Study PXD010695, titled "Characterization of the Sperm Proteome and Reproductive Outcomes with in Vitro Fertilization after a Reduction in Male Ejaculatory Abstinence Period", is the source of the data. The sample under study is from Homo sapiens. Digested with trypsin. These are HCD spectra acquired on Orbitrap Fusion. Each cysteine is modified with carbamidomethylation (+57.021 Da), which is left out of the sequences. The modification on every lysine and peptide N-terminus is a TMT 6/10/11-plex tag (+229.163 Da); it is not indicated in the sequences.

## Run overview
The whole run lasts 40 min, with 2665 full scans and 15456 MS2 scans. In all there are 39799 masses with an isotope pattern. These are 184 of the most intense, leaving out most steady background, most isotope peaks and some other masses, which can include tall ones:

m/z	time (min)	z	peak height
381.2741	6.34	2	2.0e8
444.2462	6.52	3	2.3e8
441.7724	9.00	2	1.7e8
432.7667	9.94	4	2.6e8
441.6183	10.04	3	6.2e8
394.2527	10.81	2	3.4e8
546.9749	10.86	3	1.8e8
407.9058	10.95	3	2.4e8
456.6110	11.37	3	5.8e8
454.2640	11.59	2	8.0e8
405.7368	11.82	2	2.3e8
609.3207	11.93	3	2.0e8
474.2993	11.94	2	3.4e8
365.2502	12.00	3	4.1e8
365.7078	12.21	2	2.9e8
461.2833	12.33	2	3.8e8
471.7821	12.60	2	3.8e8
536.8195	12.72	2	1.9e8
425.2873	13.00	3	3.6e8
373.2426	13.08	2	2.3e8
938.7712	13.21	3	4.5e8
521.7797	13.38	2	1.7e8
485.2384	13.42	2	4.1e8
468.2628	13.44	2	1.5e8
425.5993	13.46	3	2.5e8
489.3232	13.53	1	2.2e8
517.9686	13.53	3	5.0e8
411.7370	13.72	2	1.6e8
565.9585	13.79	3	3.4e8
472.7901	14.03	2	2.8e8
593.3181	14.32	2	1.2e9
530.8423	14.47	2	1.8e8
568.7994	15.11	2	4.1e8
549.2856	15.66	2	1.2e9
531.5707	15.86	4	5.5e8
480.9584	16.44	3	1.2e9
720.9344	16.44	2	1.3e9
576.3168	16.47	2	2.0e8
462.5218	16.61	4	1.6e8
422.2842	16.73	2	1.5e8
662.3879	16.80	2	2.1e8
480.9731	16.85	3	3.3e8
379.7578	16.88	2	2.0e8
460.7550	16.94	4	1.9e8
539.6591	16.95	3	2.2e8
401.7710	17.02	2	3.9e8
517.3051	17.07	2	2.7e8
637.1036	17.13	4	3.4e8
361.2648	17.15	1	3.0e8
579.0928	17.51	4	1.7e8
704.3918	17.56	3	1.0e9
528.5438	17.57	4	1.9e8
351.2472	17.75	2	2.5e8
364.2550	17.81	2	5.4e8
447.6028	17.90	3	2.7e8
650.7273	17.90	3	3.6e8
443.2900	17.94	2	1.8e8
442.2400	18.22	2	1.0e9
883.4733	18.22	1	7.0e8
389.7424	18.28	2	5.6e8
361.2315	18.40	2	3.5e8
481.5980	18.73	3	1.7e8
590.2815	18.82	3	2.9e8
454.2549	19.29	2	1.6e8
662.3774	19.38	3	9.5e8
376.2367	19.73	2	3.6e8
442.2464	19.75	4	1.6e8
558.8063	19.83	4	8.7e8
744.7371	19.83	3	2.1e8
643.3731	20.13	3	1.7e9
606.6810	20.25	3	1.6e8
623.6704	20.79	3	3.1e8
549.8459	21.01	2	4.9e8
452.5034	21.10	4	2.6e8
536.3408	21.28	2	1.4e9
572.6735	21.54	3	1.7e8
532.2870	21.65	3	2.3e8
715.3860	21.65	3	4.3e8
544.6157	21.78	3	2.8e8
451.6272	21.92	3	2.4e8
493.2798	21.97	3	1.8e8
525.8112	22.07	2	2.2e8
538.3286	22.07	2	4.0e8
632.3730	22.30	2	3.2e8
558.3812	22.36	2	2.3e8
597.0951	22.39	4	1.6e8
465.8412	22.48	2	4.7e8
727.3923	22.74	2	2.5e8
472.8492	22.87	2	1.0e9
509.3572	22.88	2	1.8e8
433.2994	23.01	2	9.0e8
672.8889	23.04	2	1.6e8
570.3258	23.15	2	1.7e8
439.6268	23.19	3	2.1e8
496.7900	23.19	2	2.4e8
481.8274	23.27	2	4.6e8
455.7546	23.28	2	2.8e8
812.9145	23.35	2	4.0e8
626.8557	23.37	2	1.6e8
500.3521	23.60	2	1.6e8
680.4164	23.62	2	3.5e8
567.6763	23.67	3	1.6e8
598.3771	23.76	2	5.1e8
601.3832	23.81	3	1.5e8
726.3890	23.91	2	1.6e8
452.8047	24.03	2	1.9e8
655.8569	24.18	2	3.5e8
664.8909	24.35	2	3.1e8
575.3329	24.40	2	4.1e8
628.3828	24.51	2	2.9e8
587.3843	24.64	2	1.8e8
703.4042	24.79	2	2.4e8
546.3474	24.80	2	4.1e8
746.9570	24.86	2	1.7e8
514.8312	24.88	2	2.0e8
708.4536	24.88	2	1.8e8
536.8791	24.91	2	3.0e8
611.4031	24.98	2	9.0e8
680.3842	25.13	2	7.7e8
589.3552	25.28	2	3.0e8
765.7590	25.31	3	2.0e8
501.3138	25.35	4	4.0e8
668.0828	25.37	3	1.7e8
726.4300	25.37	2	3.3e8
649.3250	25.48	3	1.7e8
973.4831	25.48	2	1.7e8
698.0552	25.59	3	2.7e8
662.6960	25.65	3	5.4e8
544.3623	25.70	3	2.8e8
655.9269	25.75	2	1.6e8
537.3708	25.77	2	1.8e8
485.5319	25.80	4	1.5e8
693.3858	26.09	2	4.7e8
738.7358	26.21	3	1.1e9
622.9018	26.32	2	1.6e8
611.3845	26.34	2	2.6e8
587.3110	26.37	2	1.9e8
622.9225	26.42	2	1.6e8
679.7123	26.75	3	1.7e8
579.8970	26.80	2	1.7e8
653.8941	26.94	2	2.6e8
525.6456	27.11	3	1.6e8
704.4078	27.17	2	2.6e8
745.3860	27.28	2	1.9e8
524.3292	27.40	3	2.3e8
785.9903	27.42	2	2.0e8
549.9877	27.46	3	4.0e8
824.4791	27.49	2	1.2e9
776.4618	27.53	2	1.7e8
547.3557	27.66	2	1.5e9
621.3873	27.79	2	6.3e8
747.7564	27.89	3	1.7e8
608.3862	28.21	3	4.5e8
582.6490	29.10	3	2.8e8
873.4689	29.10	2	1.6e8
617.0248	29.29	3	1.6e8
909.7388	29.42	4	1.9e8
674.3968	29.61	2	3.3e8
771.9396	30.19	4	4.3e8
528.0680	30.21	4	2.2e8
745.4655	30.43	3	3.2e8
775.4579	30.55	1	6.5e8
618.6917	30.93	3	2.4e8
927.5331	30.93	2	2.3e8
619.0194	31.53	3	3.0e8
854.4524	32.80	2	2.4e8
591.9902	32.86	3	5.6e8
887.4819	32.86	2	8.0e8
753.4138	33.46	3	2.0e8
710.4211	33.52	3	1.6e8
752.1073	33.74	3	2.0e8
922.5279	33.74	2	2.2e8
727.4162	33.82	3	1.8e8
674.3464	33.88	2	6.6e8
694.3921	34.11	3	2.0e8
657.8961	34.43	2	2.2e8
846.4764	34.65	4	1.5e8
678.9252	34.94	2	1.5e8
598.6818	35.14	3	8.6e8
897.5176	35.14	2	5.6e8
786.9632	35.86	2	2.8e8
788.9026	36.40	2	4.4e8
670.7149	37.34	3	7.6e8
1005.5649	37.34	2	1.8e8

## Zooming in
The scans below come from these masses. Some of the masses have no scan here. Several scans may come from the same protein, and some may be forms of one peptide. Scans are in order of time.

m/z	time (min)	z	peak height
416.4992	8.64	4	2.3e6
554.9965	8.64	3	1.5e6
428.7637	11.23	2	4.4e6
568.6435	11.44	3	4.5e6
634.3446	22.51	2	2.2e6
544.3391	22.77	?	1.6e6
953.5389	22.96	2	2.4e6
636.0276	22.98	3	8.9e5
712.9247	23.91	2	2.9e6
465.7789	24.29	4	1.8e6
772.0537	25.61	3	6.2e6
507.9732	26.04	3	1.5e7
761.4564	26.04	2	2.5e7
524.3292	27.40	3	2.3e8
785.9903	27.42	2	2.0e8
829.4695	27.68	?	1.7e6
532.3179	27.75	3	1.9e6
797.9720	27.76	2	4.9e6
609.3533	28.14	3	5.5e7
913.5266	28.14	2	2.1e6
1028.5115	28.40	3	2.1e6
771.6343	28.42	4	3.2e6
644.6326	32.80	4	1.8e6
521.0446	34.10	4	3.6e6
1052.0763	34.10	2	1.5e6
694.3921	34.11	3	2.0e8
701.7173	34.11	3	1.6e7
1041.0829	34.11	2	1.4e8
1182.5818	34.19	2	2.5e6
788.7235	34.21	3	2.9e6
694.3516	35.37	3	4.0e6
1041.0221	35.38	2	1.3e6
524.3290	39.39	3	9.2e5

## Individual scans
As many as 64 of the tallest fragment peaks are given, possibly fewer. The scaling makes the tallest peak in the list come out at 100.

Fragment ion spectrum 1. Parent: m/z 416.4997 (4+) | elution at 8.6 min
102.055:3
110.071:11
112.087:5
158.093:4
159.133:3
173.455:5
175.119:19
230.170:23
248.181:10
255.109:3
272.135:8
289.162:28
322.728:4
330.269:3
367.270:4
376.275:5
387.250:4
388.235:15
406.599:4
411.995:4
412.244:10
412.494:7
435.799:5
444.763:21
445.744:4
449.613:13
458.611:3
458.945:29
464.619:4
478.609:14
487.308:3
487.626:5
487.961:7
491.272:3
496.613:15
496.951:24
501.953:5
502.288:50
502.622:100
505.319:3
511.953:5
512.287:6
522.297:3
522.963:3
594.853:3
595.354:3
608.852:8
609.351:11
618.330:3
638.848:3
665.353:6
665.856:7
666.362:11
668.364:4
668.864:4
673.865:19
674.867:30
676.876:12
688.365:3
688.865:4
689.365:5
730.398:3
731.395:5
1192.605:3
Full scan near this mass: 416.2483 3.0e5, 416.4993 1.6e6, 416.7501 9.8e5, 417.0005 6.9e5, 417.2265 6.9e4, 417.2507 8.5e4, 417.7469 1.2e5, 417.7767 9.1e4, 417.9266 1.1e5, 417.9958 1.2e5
Best match: GKEDKENR
Match confidence: firm
Close rivals: n/a
Assignments: 458.945 b6 3+, 289.162 y2, 230.170 whole tag, 444.763 b4 2+, 175.119 y1, 388.235 y4 2+, 412.244 parent-NH3 4+, 272.135 y2-NH3, 412.494 parent-NH3 4+ M+1, 112.087 Imm-R-NH3, 387.250 b3 2+, 445.744 y5 2+, 411.995 parent-H2O 4+, 158.093 y1-NH3, 322.728 b2 2+, 102.055 Imm-E

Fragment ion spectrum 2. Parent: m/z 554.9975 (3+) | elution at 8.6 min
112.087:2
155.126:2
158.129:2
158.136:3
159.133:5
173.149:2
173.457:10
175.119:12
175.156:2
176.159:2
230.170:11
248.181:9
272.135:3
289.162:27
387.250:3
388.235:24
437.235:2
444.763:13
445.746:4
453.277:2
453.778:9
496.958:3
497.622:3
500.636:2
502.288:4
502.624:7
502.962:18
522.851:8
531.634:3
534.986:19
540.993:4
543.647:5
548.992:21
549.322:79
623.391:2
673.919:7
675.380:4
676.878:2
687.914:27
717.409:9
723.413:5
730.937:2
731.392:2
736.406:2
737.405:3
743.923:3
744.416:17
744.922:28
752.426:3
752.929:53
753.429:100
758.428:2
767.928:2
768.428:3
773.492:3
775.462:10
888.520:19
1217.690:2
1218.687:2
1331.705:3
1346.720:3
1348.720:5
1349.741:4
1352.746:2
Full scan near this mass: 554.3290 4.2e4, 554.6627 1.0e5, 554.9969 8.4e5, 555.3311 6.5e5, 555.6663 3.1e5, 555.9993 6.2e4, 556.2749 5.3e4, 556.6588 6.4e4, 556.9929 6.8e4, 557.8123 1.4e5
Same neutral mass as scan 1, at another charge and at about the same time. The peaks in common include that scan's b3 2+, b4 2+, y1, y2, y4 2+ and y5 2+.
Best match: GKEDKENR
Match confidence: firm
Close rivals: n/a
Assignments: 549.322 parent-NH3 3+, 289.162 y2, 687.914 b6 2+, 388.235 y4 2+, 548.992 parent-H2O 3+, 888.520 b4, 444.763 b4 2+, 175.119 y1, 230.170 whole tag, 775.462 y4, 445.746 y5 2+, 773.492 b3, 272.135 y2-NH3, 387.250 b3 2+, 623.391 b5 2+, 112.087 Imm-R-NH3, 758.428 y4-NH3, 437.235 y5-NH3 2+

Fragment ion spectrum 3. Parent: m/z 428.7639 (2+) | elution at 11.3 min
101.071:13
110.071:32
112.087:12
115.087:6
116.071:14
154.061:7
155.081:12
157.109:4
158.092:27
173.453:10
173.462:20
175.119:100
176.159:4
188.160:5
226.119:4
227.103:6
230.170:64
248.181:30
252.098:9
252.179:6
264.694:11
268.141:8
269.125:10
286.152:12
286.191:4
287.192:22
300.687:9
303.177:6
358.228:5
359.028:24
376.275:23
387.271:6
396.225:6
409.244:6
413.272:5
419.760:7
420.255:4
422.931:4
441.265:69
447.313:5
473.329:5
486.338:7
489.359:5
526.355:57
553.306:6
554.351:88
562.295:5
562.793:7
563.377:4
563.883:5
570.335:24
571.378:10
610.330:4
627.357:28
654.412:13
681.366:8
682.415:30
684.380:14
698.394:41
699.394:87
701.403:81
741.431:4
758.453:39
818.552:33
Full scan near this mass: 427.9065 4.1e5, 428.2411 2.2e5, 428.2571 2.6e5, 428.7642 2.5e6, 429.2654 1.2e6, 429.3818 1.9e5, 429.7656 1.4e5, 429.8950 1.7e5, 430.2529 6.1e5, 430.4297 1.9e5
Best match: no reliable match

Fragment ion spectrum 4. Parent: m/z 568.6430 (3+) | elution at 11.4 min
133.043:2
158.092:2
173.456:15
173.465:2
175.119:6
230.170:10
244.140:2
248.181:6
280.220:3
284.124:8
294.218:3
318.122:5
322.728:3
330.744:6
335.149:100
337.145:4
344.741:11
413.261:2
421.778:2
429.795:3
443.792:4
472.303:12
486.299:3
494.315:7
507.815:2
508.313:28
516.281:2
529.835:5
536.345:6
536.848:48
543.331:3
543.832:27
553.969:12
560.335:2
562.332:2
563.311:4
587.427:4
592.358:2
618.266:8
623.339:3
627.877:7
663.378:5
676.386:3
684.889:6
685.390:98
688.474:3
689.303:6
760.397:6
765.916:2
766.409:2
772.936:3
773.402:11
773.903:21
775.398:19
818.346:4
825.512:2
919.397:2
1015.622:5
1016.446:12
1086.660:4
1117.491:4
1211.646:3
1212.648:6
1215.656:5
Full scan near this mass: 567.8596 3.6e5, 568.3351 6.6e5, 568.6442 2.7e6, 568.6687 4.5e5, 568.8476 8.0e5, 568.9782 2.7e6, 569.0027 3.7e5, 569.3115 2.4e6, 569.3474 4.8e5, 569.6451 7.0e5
Best match: KTPTEAPADCR
Match confidence: firm
Close rivals: n/a
Assignments: 335.149 y2, 685.390 b9 2+, 508.313 b5 2+, 543.832 b6 2+, 1016.446 y9, 344.741 b2 2+, 230.170 whole tag, 284.124 int. PAD, 618.266 y5, 627.877 b8 2+, 689.303 y6, 175.119 y1, 1015.622 b5, 318.122 y2-NH3, 443.792 b4 2+, 818.346 y7, 1086.660 b6, 587.427 b1, 1117.491 y10, 294.218 b1 2+, 688.474 b2, 676.386 b9-H2O 2+, 592.358 b7 2+, 133.043 Imm-C(cam), 919.397 y8, 158.092 y1-NH3

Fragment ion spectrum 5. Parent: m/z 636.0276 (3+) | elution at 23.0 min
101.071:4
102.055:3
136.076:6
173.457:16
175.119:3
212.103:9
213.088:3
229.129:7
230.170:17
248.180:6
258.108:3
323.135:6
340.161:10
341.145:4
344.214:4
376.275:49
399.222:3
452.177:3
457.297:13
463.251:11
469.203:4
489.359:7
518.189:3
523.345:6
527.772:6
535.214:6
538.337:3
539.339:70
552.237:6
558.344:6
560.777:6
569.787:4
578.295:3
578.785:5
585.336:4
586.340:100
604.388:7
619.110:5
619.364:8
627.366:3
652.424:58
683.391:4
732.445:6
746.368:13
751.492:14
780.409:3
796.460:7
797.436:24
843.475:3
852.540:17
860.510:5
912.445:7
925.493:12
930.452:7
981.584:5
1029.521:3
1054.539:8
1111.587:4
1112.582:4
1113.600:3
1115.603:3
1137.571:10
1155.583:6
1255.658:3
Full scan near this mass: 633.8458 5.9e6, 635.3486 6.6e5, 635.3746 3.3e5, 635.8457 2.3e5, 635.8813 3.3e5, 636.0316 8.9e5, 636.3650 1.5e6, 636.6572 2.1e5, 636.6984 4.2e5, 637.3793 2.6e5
Best match: NLEPNQETVIYK
Match confidence: firm
Close rivals: n/a
Assignments: 586.340 b3, 539.339 y2, 652.424 y3, 376.275 y1, 797.436 b5, 852.540 y5, 230.170 whole tag, 751.492 y4, 457.297 b2, 925.493 b6, 340.161 int. PNQ, 1137.571 b8-H2O, 212.103 int. PN, 1054.539 b7, 323.135 int. EPN-H2O, 558.344 a3, 1155.583 b8, 136.076 Imm-Y, 981.584 y6, 344.214 b1, 101.071 Imm-Q, 341.145 int. EPN, 469.203 int. EPNQ, 683.391 b4, 102.055 Imm-E, 258.108 int. QE, 780.409 b5-NH3

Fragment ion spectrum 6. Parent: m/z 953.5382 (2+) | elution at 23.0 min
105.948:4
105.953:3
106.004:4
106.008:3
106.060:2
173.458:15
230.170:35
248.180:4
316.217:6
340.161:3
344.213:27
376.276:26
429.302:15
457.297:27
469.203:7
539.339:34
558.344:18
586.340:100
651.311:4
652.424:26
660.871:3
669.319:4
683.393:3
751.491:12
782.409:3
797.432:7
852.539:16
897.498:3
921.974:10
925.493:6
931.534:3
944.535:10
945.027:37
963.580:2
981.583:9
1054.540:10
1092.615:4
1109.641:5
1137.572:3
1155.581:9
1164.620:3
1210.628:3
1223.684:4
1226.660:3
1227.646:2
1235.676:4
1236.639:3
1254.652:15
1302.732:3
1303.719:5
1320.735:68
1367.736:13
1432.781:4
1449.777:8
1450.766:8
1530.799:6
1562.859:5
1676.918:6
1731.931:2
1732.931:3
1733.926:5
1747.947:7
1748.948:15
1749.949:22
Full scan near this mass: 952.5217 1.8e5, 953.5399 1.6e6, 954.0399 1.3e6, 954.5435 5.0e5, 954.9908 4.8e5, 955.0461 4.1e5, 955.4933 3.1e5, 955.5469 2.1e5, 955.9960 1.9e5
The same neutral mass as scan 5, in a different charge state and at about the same time. The peaks in common include scan 5's b7, b8, y1, y2, y3, y4, y5 and y6.
Best match: NLEPNQETVIYK
Match confidence: firm
Close rivals: n/a
Assignments: 586.340 b3, 1320.735 y9, 945.027 parent-NH3 2+, 230.170 whole tag, 539.339 y2, 457.297 b2, 344.213 b1, 376.276 y1, 652.424 y3, 558.344 a3, 852.539 y5, 1254.652 b9, 429.302 a2, 1367.736 b10, 751.491 y4, 1054.540 b7, 944.535 parent-H2O 2+, 1155.581 b8, 981.583 y6, 1449.777 y10, 797.432 b5, 469.203 int. EPNQ, 316.217 a1, 925.493 b6, 1530.799 b11, 1109.641 y7, 1562.859 y11, 1303.719 y9-NH3, 1223.684 y8, 1092.615 y7-NH3, 669.319 int. PNQETV, 1236.639 b9-H2O, 897.498 a6, 340.161 int. PNQ, 1137.572 b8-H2O, 1302.732 y9-H2O, 1226.660 a9, 683.393 b4, 660.871 y9 2+, 963.580 y6-H2O

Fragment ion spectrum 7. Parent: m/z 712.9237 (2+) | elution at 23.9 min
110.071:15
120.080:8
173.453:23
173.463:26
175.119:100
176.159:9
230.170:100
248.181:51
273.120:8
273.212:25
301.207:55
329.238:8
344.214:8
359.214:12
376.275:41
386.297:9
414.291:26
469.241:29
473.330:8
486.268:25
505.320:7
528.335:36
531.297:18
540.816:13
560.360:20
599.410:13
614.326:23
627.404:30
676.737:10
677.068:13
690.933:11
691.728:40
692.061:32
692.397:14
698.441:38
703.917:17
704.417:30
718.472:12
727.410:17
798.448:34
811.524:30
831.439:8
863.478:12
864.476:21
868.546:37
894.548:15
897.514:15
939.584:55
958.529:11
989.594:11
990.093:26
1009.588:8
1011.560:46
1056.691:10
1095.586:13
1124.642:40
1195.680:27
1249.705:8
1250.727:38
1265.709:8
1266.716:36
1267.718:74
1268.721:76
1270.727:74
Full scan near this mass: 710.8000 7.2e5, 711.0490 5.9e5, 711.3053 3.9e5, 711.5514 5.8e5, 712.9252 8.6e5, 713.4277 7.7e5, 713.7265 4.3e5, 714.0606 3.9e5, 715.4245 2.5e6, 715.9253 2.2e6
Best match: AINVALGAPVDR
Match confidence: firm
Close rivals: n/a
Assignments: 230.170 whole tag, 175.119 y1, 939.584 b8, 301.207 b1, 1011.560 y10, 1124.642 y11, 698.441 b5, 1250.727 b11, 868.546 b7, 528.335 b3, 798.448 y8, 704.417 parent-NH3 2+, 811.524 b6, 627.404 b4, 469.241 y4-NH3, 414.291 b2, 486.268 y4, 273.212 a1, 614.326 y6, 703.917 parent-H2O 2+, 727.410 y7, 897.514 y9, 599.410 a4, 386.297 a2, 273.120 y2-NH3

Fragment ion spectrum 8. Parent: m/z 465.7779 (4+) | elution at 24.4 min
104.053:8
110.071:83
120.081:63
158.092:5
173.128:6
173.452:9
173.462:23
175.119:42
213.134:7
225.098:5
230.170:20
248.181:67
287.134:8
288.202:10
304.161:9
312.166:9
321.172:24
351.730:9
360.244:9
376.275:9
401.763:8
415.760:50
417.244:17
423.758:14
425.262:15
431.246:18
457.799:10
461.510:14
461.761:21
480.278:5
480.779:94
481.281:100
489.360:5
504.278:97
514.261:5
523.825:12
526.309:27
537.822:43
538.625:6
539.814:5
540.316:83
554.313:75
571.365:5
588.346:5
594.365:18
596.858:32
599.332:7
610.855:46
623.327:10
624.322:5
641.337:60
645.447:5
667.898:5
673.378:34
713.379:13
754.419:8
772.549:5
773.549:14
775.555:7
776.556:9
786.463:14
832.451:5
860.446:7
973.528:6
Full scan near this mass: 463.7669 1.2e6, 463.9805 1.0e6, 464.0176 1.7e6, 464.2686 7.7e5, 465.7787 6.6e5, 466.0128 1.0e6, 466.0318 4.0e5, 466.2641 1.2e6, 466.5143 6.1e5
Best match: DKQMLLFTHIR
Match confidence: firm
Close rivals: n/a
Assignments: 481.281 b4 2+, 110.071 Imm-H, 120.081 Imm-F, 415.760 b3 2+, 537.822 b5 2+, 175.119 y1, 673.378 y5, 526.309 y4, 230.170 whole tag, 594.365 b6 2+, 425.262 y3, 786.463 y6, 288.202 y2, 351.730 b2 2+, 104.053 Imm-M, 213.134 y3 2+, 158.092 y1-NH3, 667.898 b7 2+

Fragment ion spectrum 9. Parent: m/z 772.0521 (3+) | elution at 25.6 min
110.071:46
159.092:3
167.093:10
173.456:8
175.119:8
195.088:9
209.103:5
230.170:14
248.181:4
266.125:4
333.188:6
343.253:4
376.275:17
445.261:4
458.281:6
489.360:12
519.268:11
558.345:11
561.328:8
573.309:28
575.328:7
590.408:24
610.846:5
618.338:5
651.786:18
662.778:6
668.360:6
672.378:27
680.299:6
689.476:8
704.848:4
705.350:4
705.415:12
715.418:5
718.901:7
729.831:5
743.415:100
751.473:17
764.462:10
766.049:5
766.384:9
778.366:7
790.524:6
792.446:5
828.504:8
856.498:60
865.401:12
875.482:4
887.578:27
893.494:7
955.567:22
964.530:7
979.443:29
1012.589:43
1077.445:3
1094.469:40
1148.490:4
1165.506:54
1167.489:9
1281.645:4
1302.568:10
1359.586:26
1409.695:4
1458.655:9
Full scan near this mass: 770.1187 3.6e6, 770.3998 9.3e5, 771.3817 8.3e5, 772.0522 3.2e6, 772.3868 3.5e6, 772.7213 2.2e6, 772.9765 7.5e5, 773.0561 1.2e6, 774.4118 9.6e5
Best match: IDDVAIVGHADNSCVWASR
Match confidence: firm
Close rivals: n/a
Assignments: 743.415 b5, 856.498 b6, 1165.506 y10, 110.071 Imm-H, 1012.589 b8, 1094.469 y9, 979.443 y8, 573.309 b3, 672.378 b4, 1359.586 y12, 955.567 b7, 651.786 y11 2+, 230.170 whole tag, 865.401 y7, 519.268 y4, 167.093 int. GH-CO, 1302.568 y11, 195.088 int. GH, 1458.655 y13, 766.384 parent-NH3 3+, 828.504 a6, 175.119 y1, 778.366 y6, 575.328 b9 2+, 333.188 y3, 680.299 y12 2+, 668.360 b11 2+, 458.281 b2, 209.103 int. HA, 715.418 a5, 610.846 b10 2+, 618.338 y5, 766.049 parent-H2O 3+, 729.831 y13 2+, 1148.490 y10-NH3, 343.253 b1, 266.125 int. GHA, 1077.445 y9-NH3, 159.092 Imm-W

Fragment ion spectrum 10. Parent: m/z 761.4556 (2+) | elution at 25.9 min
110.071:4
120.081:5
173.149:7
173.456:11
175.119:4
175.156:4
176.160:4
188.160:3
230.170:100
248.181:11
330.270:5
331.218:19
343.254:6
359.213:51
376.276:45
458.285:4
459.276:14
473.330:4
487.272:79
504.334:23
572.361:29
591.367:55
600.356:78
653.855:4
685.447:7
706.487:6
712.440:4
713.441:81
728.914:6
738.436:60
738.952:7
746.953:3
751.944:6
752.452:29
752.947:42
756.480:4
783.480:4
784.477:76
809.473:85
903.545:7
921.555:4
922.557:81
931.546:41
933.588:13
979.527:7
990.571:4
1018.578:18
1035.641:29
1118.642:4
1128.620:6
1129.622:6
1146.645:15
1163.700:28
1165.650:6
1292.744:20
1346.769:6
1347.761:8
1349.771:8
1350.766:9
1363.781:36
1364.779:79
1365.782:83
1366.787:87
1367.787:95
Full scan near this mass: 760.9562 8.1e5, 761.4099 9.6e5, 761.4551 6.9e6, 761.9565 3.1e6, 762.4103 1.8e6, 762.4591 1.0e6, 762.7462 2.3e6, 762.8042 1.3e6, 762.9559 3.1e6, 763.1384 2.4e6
Best match: EQILAFSQK
Match confidence: firm
Close rivals: n/a
Assignments: 230.170 whole tag, 809.473 y5, 713.441 b4, 922.557 y6, 487.272 b2, 600.356 b3, 784.477 b5, 738.436 y4, 591.367 y3, 359.213 b1, 376.276 y1, 752.947 parent-NH3 2+, 931.546 b6, 1035.641 y7, 752.452 parent-H2O 2+, 572.361 a3, 1163.700 y8, 504.334 y2, 331.218 a1, 1018.578 b7, 1146.645 b8, 459.276 a2, 685.447 a4, 903.545 a6, 1129.622 b8-H2O M+1, 1128.620 b8-H2O, 120.081 Imm-F, 1118.642 a8, 756.480 a5

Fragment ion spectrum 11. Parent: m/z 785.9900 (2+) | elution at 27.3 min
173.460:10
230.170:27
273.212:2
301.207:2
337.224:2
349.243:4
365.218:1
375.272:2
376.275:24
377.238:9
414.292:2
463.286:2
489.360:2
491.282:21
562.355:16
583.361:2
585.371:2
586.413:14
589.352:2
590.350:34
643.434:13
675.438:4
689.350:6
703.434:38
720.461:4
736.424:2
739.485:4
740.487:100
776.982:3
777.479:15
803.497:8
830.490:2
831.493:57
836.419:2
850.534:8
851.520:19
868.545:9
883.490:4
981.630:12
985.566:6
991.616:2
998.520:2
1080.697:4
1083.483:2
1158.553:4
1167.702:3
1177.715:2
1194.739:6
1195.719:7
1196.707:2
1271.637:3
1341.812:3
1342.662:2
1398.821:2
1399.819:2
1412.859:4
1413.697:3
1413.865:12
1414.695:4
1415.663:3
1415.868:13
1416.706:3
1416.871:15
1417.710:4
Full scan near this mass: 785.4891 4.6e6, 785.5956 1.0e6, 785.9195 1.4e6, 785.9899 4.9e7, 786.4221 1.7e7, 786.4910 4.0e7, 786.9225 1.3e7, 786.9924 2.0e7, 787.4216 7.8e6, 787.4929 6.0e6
Best match: FNVIQPGPIK
Match confidence: firm
Close rivals: n/a
Assignments: 740.487 y5, 831.493 b5, 703.434 b4, 590.350 b3, 230.170 whole tag, 376.275 y1, 491.282 b2, 851.520 y6-NH3, 562.355 a3, 777.479 parent-NH3 2+, 586.413 y3, 643.434 y4, 981.630 y7, 377.238 b1, 868.545 y6, 803.497 a5, 985.566 b7, 1194.739 y9, 349.243 a1, 675.438 a4, 1080.697 y8, 776.982 parent-H2O 2+, 489.360 y2, 463.286 a2, 365.218 int. PGPI

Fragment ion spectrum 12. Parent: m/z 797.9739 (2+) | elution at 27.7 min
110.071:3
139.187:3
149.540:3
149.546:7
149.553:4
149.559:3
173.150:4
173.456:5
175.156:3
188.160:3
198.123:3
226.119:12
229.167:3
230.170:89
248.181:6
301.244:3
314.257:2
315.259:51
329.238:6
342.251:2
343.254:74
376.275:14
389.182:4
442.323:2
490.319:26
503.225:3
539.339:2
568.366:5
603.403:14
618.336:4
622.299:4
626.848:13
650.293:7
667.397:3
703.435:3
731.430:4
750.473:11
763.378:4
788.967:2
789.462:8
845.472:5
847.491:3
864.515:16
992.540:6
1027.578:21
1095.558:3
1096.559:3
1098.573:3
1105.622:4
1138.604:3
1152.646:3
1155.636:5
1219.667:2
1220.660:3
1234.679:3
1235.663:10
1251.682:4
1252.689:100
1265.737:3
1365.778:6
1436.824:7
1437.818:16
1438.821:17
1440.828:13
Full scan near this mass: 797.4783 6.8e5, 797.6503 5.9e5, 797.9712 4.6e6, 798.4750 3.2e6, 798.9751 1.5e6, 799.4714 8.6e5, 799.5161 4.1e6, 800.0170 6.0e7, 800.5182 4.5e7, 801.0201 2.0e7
Best match: IPQYNFINK
Match confidence: firm
Close rivals: n/a
Assignments: 1252.689 y8, 230.170 whole tag, 343.254 b1, 315.259 a1, 490.319 y2, 1027.578 y6, 864.515 y5, 603.403 y3, 376.275 y1, 626.848 y8 2+, 226.119 int. PQ, 750.473 y4, 1235.663 y8-NH3, 789.462 parent-NH3 2+, 650.293 int. PQYNF, 992.540 b6, 568.366 b3, 1155.636 y7, 845.472 b5, 1105.622 b7, 389.182 int. PQY, 731.430 b4, 618.336 y8-NH3 2+, 763.378 int. PQYNFI, 503.225 int. PQYN, 1220.660 b8 M+1, 847.491 y5-NH3, 703.435 a4, 1138.604 y7-NH3, 198.123 int. PQ-CO, 788.967 parent-H2O 2+, 1219.667 b8

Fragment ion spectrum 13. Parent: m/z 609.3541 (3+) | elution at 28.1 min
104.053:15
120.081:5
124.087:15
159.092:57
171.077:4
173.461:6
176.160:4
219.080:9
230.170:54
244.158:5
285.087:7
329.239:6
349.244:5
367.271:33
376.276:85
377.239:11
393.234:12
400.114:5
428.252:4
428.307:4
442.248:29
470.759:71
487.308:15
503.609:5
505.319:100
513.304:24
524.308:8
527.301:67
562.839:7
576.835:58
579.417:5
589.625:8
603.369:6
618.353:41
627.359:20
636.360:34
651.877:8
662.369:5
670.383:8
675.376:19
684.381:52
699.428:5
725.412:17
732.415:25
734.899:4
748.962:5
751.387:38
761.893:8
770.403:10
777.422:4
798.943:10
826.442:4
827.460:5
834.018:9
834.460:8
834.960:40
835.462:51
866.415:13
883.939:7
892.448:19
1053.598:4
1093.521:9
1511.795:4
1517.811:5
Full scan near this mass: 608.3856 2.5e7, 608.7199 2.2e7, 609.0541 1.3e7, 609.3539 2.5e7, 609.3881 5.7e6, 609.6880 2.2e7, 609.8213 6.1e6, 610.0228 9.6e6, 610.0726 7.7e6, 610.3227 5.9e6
Best match: FFFSGYDKK
Match confidence: good
Close rivals: n/a
Assignments: 376.276 y1, 230.170 whole tag, 367.271 y2 2+, 725.412 y8 2+, 377.239 b1, 1093.521 b7, 651.877 y7 2+, 524.308 b2, 120.081 Imm-F, 349.244 a1

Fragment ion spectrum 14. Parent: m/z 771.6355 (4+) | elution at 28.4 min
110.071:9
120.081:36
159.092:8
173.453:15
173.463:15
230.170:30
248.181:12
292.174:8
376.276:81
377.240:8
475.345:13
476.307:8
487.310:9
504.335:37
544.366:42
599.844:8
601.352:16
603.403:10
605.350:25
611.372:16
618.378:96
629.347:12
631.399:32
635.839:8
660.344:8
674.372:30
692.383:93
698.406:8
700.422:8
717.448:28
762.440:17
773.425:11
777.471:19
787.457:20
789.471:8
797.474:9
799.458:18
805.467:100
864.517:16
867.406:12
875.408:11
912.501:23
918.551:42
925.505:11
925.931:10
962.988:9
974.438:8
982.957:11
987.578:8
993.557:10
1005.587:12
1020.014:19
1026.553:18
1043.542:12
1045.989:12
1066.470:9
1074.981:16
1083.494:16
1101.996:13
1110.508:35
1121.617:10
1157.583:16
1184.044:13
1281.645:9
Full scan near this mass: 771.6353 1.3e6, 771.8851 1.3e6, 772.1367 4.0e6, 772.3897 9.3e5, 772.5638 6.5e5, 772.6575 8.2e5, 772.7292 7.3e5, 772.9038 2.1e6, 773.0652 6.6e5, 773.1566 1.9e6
Best match: FVESILSNNTTDDHCQEFVNQK
Match confidence: firm
Close rivals: n/a
Assignments: 805.467 b5, 618.378 y3, 692.383 b4, 376.276 y1, 918.551 b6, 504.335 y2, 120.081 Imm-F, 1110.508 b17 2+, 674.372 b4-H2O, 230.170 whole tag, 717.448 y4, 605.350 b3, 787.457 b5-H2O, 777.471 a5, 1083.494 y16 2+, 864.517 y5, 1074.981 y16-NH3 2+, 601.352 y3-NH3, 1101.996 b17-NH3 2+, 1184.044 b18 2+, 1045.989 b16 2+, 1005.587 b7, 982.957 y14 2+, 875.408 y12 2+, 1121.617 y7, 925.931 y13 2+, 993.557 y6, 1281.645 y8, 487.310 y2-NH3, 110.071 Imm-H, 974.438 y14-NH3 2+, 377.240 b1, 476.307 b2, 700.422 y4-NH3, 987.578 b7-H2O

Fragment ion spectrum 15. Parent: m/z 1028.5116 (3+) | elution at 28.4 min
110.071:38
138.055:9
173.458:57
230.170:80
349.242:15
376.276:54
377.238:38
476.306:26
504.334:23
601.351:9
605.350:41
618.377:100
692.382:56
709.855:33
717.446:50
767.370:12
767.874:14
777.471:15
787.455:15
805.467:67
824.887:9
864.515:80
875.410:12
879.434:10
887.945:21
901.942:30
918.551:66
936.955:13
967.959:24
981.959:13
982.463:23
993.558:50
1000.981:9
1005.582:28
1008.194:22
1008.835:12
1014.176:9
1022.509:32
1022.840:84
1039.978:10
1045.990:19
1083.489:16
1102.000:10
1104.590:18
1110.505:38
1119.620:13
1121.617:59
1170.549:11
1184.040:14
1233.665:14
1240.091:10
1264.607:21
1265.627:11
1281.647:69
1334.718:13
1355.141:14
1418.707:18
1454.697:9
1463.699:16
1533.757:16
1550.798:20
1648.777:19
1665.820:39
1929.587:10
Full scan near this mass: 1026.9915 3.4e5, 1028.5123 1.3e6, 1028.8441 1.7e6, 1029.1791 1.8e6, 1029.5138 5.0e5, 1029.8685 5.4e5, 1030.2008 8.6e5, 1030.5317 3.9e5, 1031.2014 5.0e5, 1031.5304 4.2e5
The same neutral mass as scan 14, in a different charge state and at about the same time. Shared peaks include that scan's y3, y4, y5, y6, y7, y8, y12 2+ and y16 2+.
Best match: FVESILSNNTTDDHCQEFVNQK
Match confidence: firm
Close rivals: n/a
Assignments: 618.377 y3, 1022.840 parent-NH3 3+, 230.170 whole tag, 864.515 y5, 1281.647 y8, 805.467 b5, 918.551 b6, 1121.617 y7, 692.382 b4, 376.276 y1, 993.558 y6, 717.446 y4, 605.350 b3, 1665.820 b13, 1110.505 b17 2+, 377.238 b1, 110.071 Imm-H, 709.855 y9 2+, 1022.509 parent-H2O 3+, 901.942 b14 2+, 1005.582 b7, 476.306 b2, 982.463 b15 2+ M+1, 504.334 y2, 1550.798 b12, 1045.990 b16 2+, 1104.590 y7-NH3, 1418.707 y9, 1083.489 y16 2+, 777.471 a5, 349.242 a1, 787.455 b5-H2O, 767.874 y10 2+ M+1, 1233.665 b9, 1184.040 b18 2+, 1334.718 b10, 1119.620 b8, 981.959 b15 2+, 767.370 y10 2+, 875.410 y12 2+, 1102.000 b17-NH3 2+, 1240.091 y19 2+, 1039.978 y15 2+, 824.887 y11 2+, 601.351 y3-NH3

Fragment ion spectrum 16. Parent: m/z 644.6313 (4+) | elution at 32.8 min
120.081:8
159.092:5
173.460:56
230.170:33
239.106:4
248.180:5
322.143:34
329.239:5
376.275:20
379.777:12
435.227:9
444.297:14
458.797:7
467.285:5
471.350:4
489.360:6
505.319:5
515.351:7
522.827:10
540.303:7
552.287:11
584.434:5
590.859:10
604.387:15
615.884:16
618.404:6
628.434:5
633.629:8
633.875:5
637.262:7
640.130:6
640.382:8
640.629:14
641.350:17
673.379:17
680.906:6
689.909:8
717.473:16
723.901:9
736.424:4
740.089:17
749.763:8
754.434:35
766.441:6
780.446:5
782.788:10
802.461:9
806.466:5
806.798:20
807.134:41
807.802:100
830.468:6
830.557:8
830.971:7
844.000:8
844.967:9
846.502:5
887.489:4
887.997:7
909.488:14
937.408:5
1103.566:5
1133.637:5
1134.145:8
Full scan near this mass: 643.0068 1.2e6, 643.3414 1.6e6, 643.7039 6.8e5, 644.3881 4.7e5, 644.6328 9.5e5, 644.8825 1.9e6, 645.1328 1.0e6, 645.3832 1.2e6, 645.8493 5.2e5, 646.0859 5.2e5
Best match: VTKEQWDTIEELIRK
Match confidence: firm
Close rivals: n/a
Assignments: 230.170 whole tag, 376.275 y1, 673.379 b7 2+, 615.884 y8 2+, 640.629 parent-NH3 4+ M+1, 444.297 y5 2+, 909.488 b11 2+, 379.777 y4 2+, 522.827 b5 2+, 844.967 b10 2+, 723.901 b8 2+, 749.763 y14 3+, 640.382 parent-NH3 4+, 830.971 y11 2+ M+1, 458.797 b4 2+, 515.351 y2-NH3, 830.468 y11 2+, 766.441 y10 2+, 640.130 parent-H2O 4+, 628.434 y3-NH3, 780.446 b9 2+, 329.239 b1, 159.092 Imm-W

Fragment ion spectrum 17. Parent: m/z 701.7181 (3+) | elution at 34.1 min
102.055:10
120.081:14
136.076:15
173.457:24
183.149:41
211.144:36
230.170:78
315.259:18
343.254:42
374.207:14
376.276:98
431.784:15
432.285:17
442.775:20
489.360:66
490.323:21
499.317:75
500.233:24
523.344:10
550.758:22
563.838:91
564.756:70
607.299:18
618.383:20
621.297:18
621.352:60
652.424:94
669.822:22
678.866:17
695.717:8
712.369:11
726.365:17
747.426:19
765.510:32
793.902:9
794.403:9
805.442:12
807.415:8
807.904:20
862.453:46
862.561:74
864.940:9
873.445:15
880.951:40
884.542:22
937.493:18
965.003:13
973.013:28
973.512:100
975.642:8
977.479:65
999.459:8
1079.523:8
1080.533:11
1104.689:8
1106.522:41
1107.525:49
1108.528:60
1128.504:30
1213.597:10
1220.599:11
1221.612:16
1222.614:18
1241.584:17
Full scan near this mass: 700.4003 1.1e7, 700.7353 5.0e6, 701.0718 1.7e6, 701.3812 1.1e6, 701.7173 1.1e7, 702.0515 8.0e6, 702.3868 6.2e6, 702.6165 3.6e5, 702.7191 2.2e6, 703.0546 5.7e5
Best match: LFQEDDEIPLYLK, carrying a sodium ion in place of a proton (+21.982 Da) at an undetermined site
Match confidence: good
Close rivals: n/a
Assignments: 376.276 y1, 652.424 y3, 230.170 whole tag, 862.561 y5, 489.360 y2, 621.352 y8 2+, 862.453 b5, 343.254 b1, 183.149 int. IP-CO, 880.951 y12 2+, 211.144 int. IP, 765.510 y4, 1128.504 b7, 490.323 b2, 618.383 b3, 747.426 b4, 315.259 a1, 1241.584 b8, 678.866 y9 2+, 432.285 y5 2+ M+1, 136.076 Imm-Y, 431.784 y5 2+, 120.081 Imm-F, 374.207 int. PLY, 1213.597 a8, 102.055 Imm-E, 695.717 parent-H2O 3+, 975.642 y6, 807.415 y11 2+, 999.459 b6, 1104.689 y7

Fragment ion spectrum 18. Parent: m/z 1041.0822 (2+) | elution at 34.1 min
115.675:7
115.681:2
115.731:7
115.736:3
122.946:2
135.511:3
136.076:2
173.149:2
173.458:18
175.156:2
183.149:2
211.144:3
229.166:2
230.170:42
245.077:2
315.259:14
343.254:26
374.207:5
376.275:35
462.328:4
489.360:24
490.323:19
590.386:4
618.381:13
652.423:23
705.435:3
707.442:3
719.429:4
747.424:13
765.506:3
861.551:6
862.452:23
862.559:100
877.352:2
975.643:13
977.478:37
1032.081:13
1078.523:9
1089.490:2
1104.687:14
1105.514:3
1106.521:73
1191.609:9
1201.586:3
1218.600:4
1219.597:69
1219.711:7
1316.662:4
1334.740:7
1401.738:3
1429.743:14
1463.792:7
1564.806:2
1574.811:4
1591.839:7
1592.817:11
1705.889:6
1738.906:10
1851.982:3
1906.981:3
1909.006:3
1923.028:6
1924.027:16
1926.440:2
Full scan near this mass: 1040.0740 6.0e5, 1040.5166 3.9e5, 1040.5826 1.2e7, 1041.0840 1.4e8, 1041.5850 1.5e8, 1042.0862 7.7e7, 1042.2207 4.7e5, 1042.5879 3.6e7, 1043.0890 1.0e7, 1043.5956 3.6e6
Relative to scan 17, the neutral mass is about 21.98 Da lighter. Recurring here: scan 17's b5, y1, y2, y3, y4, y5, y6 and y7. Shifted by that mass: scan 17's b6 to 977.478, b7 to 1106.521, b8 to 1219.597.
Best match: LFQEDDEIPLYLK
Match confidence: firm
Close rivals: n/a
Assignments: 862.559 y5, 1106.521 b7, 1219.597 b8, 230.170 whole tag, 977.478 b6, 376.275 y1, 343.254 b1, 489.360 y2, 652.423 y3, 862.452 b5, 490.323 b2, 1104.687 y7, 1429.743 b10, 315.259 a1, 975.643 y6, 618.381 b3, 747.424 b4, 1032.081 parent-H2O 2+, 1592.817 b11, 1738.906 y12, 1191.609 a8, 1078.523 a7, 1334.740 y9, 1463.792 y10, 1591.839 y11, 1219.711 y8, 1705.889 b12, 374.207 int. PLY, 590.386 a3, 1316.662 b9, 719.429 a4, 462.328 a2, 1401.738 a10, 211.144 int. IP, 1201.586 b8-H2O, 765.506 y4, 1564.806 a11, 136.076 Imm-Y, 245.077 int. ED, 1089.490 b7-NH3, 183.149 int. IP-CO

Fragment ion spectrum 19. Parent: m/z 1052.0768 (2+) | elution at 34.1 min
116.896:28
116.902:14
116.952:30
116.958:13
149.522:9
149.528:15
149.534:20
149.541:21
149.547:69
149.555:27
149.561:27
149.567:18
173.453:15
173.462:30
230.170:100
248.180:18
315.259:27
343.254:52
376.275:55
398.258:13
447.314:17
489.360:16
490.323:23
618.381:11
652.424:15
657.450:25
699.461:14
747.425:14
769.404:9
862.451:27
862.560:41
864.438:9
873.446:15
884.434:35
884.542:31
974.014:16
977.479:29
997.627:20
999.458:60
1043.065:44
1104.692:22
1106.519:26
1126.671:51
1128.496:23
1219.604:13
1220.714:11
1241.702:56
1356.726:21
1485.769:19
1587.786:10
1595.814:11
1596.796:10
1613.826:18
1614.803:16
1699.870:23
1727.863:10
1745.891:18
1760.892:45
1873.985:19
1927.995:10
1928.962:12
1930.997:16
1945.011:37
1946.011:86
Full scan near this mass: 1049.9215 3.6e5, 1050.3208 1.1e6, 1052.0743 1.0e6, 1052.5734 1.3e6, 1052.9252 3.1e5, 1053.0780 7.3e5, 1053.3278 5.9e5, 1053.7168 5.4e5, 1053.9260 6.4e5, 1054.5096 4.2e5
The same neutral mass and time as scan 17, whose b4, b5, b6, b7, y2, y3, y5 and y7 are here too. So this is probably the same peptide, although on its own this scan gives no match.
Best match: unknown

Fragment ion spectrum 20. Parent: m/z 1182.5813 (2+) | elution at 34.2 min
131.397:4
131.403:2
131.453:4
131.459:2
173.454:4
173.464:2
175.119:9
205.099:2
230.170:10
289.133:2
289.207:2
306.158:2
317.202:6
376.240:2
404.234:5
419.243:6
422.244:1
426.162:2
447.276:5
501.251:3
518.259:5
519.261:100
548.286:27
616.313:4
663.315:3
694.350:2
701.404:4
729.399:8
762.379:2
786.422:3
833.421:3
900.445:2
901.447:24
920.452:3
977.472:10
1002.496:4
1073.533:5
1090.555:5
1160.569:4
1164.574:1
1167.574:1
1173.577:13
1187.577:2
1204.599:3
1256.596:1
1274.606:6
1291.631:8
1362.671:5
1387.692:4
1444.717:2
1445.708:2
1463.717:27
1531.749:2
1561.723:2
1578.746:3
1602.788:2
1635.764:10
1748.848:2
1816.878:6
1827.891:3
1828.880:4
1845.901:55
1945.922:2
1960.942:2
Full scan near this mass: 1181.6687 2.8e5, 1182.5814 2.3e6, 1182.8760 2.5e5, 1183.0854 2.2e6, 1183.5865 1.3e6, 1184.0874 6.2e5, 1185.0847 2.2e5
Best match: SSDPLGDTASNLGSAVDELMR
Match confidence: firm
Close rivals: n/a
Assignments: 519.261 b3, 1845.901 y18, 1463.717 y14, 548.286 y4, 901.447 b7, 1173.577 parent-H2O 2+, 230.170 whole tag, 1635.764 y16, 977.472 y9, 175.119 y1, 729.399 b5, 1291.631 y12, 1274.606 b11, 317.202 b1, 419.243 y3, 1816.878 b17, 1073.533 b9, 404.234 b2, 1362.671 y13, 1090.555 y10, 701.404 a5, 1002.496 b8, 1160.569 b10, 1387.692 b12, 616.313 b4, 1828.880 y18-NH3, 1578.746 y15, 1204.599 y11, 786.422 b6, 920.452 y8, 663.315 y5, 1827.891 y18-H2O, 501.251 b3-H2O, 833.421 y7, 1445.708 y14-H2O, 289.133 y2-NH3, 289.207 a1, 1444.717 b13, 1602.788 b15, 1748.848 y17, 1187.577 y11-NH3, 762.379 y6, 306.158 y2, 1960.942 y19, 1531.749 b14, 376.240 a2, 1945.922 b18, 1561.723 y15-NH3, 1256.596 b11-H2O

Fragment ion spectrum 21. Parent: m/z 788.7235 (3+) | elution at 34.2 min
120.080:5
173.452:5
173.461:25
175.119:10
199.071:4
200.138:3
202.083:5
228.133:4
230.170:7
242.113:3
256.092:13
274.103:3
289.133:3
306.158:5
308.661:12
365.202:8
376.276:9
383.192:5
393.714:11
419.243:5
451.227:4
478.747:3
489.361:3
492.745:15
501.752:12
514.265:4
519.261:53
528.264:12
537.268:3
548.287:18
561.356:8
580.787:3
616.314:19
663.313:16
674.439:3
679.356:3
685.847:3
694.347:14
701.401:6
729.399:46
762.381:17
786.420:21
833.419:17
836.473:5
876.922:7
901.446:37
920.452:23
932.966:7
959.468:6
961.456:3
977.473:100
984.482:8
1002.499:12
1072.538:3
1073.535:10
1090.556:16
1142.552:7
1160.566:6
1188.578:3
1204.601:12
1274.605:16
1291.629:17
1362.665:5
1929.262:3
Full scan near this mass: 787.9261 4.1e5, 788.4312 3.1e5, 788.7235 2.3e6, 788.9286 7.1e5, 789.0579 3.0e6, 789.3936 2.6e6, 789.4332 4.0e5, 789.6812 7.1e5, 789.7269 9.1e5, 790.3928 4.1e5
The same neutral mass as scan 20, in a different charge state and at about the same time. Recurring here: scan 20's y6, y7, y8, y9, y10, y11, y12 and y13.
Best match: SSDPLGDTASNLGSAVDELMR
Match confidence: firm
Close rivals: n/a
Assignments: 977.473 y9, 519.261 b3, 729.399 b5, 901.446 b7, 920.452 y8, 786.420 b6, 616.314 b4, 548.287 y4, 1291.629 y12, 762.381 y6, 833.419 y7, 1090.556 y10, 1274.605 b11, 663.313 y5, 256.092 int. GDT-H2O, 1002.499 b8, 1204.601 y11, 175.119 y1, 1073.535 b9, 984.482 b8-H2O, 230.170 whole tag, 1142.552 b10-H2O, 1160.566 b10, 959.468 y9-H2O, 701.401 a5, 419.243 y3, 202.083 int. SN, 383.192 int. DPLG, 306.158 y2, 1362.665 y13, 228.133 int. NL, 200.138 int. NL-CO, 289.133 y2-NH3, 537.268 y10-NH3 2+, 1072.538 y10-H2O, 274.103 int. GDT

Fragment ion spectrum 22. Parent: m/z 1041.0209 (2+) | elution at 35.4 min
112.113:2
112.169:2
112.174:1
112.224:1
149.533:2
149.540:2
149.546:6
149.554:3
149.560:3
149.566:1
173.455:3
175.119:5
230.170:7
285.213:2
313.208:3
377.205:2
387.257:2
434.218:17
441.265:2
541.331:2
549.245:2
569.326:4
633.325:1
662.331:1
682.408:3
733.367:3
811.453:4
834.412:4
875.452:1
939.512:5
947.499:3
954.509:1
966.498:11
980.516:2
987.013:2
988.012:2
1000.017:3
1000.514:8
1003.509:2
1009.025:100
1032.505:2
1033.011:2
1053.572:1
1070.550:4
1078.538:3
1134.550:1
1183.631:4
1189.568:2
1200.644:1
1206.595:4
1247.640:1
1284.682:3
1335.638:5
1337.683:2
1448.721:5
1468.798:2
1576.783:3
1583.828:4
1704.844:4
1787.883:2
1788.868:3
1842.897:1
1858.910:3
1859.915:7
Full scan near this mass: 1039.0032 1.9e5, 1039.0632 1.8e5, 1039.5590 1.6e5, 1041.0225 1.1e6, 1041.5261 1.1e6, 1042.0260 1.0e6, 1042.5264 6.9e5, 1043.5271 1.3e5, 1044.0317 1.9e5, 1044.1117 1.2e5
Best match: M(ox)QQLEQMLTALDQMR
Match confidence: firm
Close rivals: n/a
Assignments: 1009.025 parent-CH4SO 2+, 434.218 y3, 230.170 whole tag, 1448.721 y12, 939.512 b6-CH4SO, 175.119 y1, 1335.638 y11, 1583.828 b12-CH4SO, 1206.595 y10, 569.326 b3-CH4SO, 811.453 b5-CH4SO, 1070.550 b7-CH4SO, 834.412 y7, 1704.844 y14, 1183.631 b8-CH4SO, 947.499 y8, 682.408 b4-CH4SO, 1078.538 y9, 1284.682 b9-CH4SO, 1576.783 y13, 733.367 y6, 1033.011 parent-NH3 2+ M+1, 549.245 y4, 377.205 b1, 441.265 b2-CH4SO, 1189.568 y10-NH3, 1032.505 parent-NH3 2+, 1468.798 b11-CH4SO, 1003.509 b6, 633.325 b3, 875.452 b5, 1134.550 b7, 662.331 y5, 1247.640 b8

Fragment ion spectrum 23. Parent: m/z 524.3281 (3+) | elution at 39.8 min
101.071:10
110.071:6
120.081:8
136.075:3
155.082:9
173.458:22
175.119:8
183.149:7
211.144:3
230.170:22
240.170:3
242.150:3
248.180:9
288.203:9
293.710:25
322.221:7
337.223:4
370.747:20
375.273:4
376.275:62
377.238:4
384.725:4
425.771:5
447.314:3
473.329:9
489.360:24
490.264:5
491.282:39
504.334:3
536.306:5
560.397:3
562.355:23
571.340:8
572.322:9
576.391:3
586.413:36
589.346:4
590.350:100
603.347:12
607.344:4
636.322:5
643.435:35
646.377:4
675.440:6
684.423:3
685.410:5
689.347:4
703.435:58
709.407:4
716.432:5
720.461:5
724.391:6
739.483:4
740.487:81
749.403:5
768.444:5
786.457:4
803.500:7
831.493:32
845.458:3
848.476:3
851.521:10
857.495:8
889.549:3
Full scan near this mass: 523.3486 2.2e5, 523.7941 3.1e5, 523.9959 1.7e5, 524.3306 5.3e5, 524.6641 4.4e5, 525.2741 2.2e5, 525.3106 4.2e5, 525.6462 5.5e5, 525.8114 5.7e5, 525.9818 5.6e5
The same neutral mass as scan 11, in a different charge state, but 12 min later. Recurring here: scan 11's b3, b4, b5, y1, y2, y3, y4 and y5.
Best match: FNVIQPGPIK
Match confidence: firm
Close rivals: n/a
Assignments: 590.350 b3, 740.487 y5, 376.275 y1, 703.435 b4, 491.282 b2, 586.413 y3, 643.435 y4, 831.493 b5, 293.710 y3 2+, 489.360 y2, 562.355 a3, 230.170 whole tag, 370.747 y5 2+, 101.071 Imm-Q, 851.521 y6-NH3, 155.082 int. PG, 120.081 Imm-F, 183.149 int. PI-CO, 803.500 a5, 322.221 y4 2+, 675.440 a4, 377.238 b1, 211.144 int. PI, 242.150 int. IQ

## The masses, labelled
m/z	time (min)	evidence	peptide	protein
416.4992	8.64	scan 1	GKEDKENR	HUWE1
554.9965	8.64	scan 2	GKEDKENR	HUWE1
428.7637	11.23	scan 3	unassigned	-
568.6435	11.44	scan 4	KTPTEAPADCR	HUWE1
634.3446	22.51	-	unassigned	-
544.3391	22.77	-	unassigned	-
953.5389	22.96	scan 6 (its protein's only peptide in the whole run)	NLEPNQETVIYK	SPEM3 (rests on one peptide)
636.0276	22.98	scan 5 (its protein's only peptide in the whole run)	NLEPNQETVIYK	SPEM3 (rests on one peptide)
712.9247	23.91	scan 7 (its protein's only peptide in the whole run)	AINVALGAPVDR	ADCK5 (rests on one peptide)
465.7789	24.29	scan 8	DKQMLLFTHIR	HUWE1
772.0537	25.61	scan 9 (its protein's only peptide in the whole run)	IDDVAIVGHADNSCVWASR	PFN3 (rests on one peptide)
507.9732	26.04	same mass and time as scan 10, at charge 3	EQILAFSQK	CA4
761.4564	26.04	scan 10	EQILAFSQK	CA4
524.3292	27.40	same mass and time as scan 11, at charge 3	FNVIQPGPIK	DECR1
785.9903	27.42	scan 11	FNVIQPGPIK	DECR1
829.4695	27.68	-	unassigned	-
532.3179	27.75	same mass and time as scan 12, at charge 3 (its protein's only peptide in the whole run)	IPQYNFINK	SPMIP2 (rests on one peptide)
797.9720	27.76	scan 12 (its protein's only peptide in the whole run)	IPQYNFINK	SPMIP2 (rests on one peptide)
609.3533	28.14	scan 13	FFFSGYDKK	CA4
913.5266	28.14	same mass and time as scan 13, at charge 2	FFFSGYDKK	CA4
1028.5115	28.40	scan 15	FVESILSNNTTDDHCQEFVNQK	HUWE1
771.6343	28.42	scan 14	FVESILSNNTTDDHCQEFVNQK	HUWE1
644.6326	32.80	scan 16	VTKEQWDTIEELIRK	DECR1
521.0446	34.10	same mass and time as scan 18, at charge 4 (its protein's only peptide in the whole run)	LFQEDDEIPLYLK	COX7A2 (rests on one peptide)
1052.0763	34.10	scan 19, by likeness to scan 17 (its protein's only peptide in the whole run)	LFQEDDEIPLYLK + a sodium ion in place of a proton (+21.982 Da) (site open)	COX7A2 (rests on one peptide)
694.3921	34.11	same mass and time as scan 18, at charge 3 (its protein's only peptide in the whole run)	LFQEDDEIPLYLK	COX7A2 (rests on one peptide)
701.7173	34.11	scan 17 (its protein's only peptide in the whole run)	LFQEDDEIPLYLK, carrying a sodium ion in place of a proton (+21.982 Da) at an undetermined site	COX7A2 (rests on one peptide)
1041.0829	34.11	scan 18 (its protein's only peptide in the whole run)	LFQEDDEIPLYLK	COX7A2 (rests on one peptide)
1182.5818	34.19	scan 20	SSDPLGDTASNLGSAVDELMR	HUWE1
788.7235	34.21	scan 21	SSDPLGDTASNLGSAVDELMR	HUWE1
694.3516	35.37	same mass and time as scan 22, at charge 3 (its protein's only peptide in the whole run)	M(ox)QQLEQMLTALDQMR	STAT3 (rests on one peptide)
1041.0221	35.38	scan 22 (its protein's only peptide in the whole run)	M(ox)QQLEQMLTALDQMR	STAT3 (rests on one peptide)
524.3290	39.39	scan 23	FNVIQPGPIK	DECR1

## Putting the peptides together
- Scans 1, 2, 4, 8, 14, 15, 20 and 21: 5 peptides of E3 ubiquitin-protein ligase HUWE1 (HUWE1, Q7Z6Z7). These scans cover residues 10-20, 252-262, 648-668, 776-797 and 2708-2715 of its 4374 residues.
- Scans 10 and 13: 2 peptides of Carbonic anhydrase 4 (CA4, P22748). These scans cover residues 70-78 and 247-255 of its 312 residues.
- Scans 11, 16 and 23: 2 peptides of 2,4-dienoyl-CoA reductase [(3E)-enoyl-CoA-producing], mitochondrial (DECR1, Q16698). These scans cover residues 235-244 and 317-331 of its 335 residues.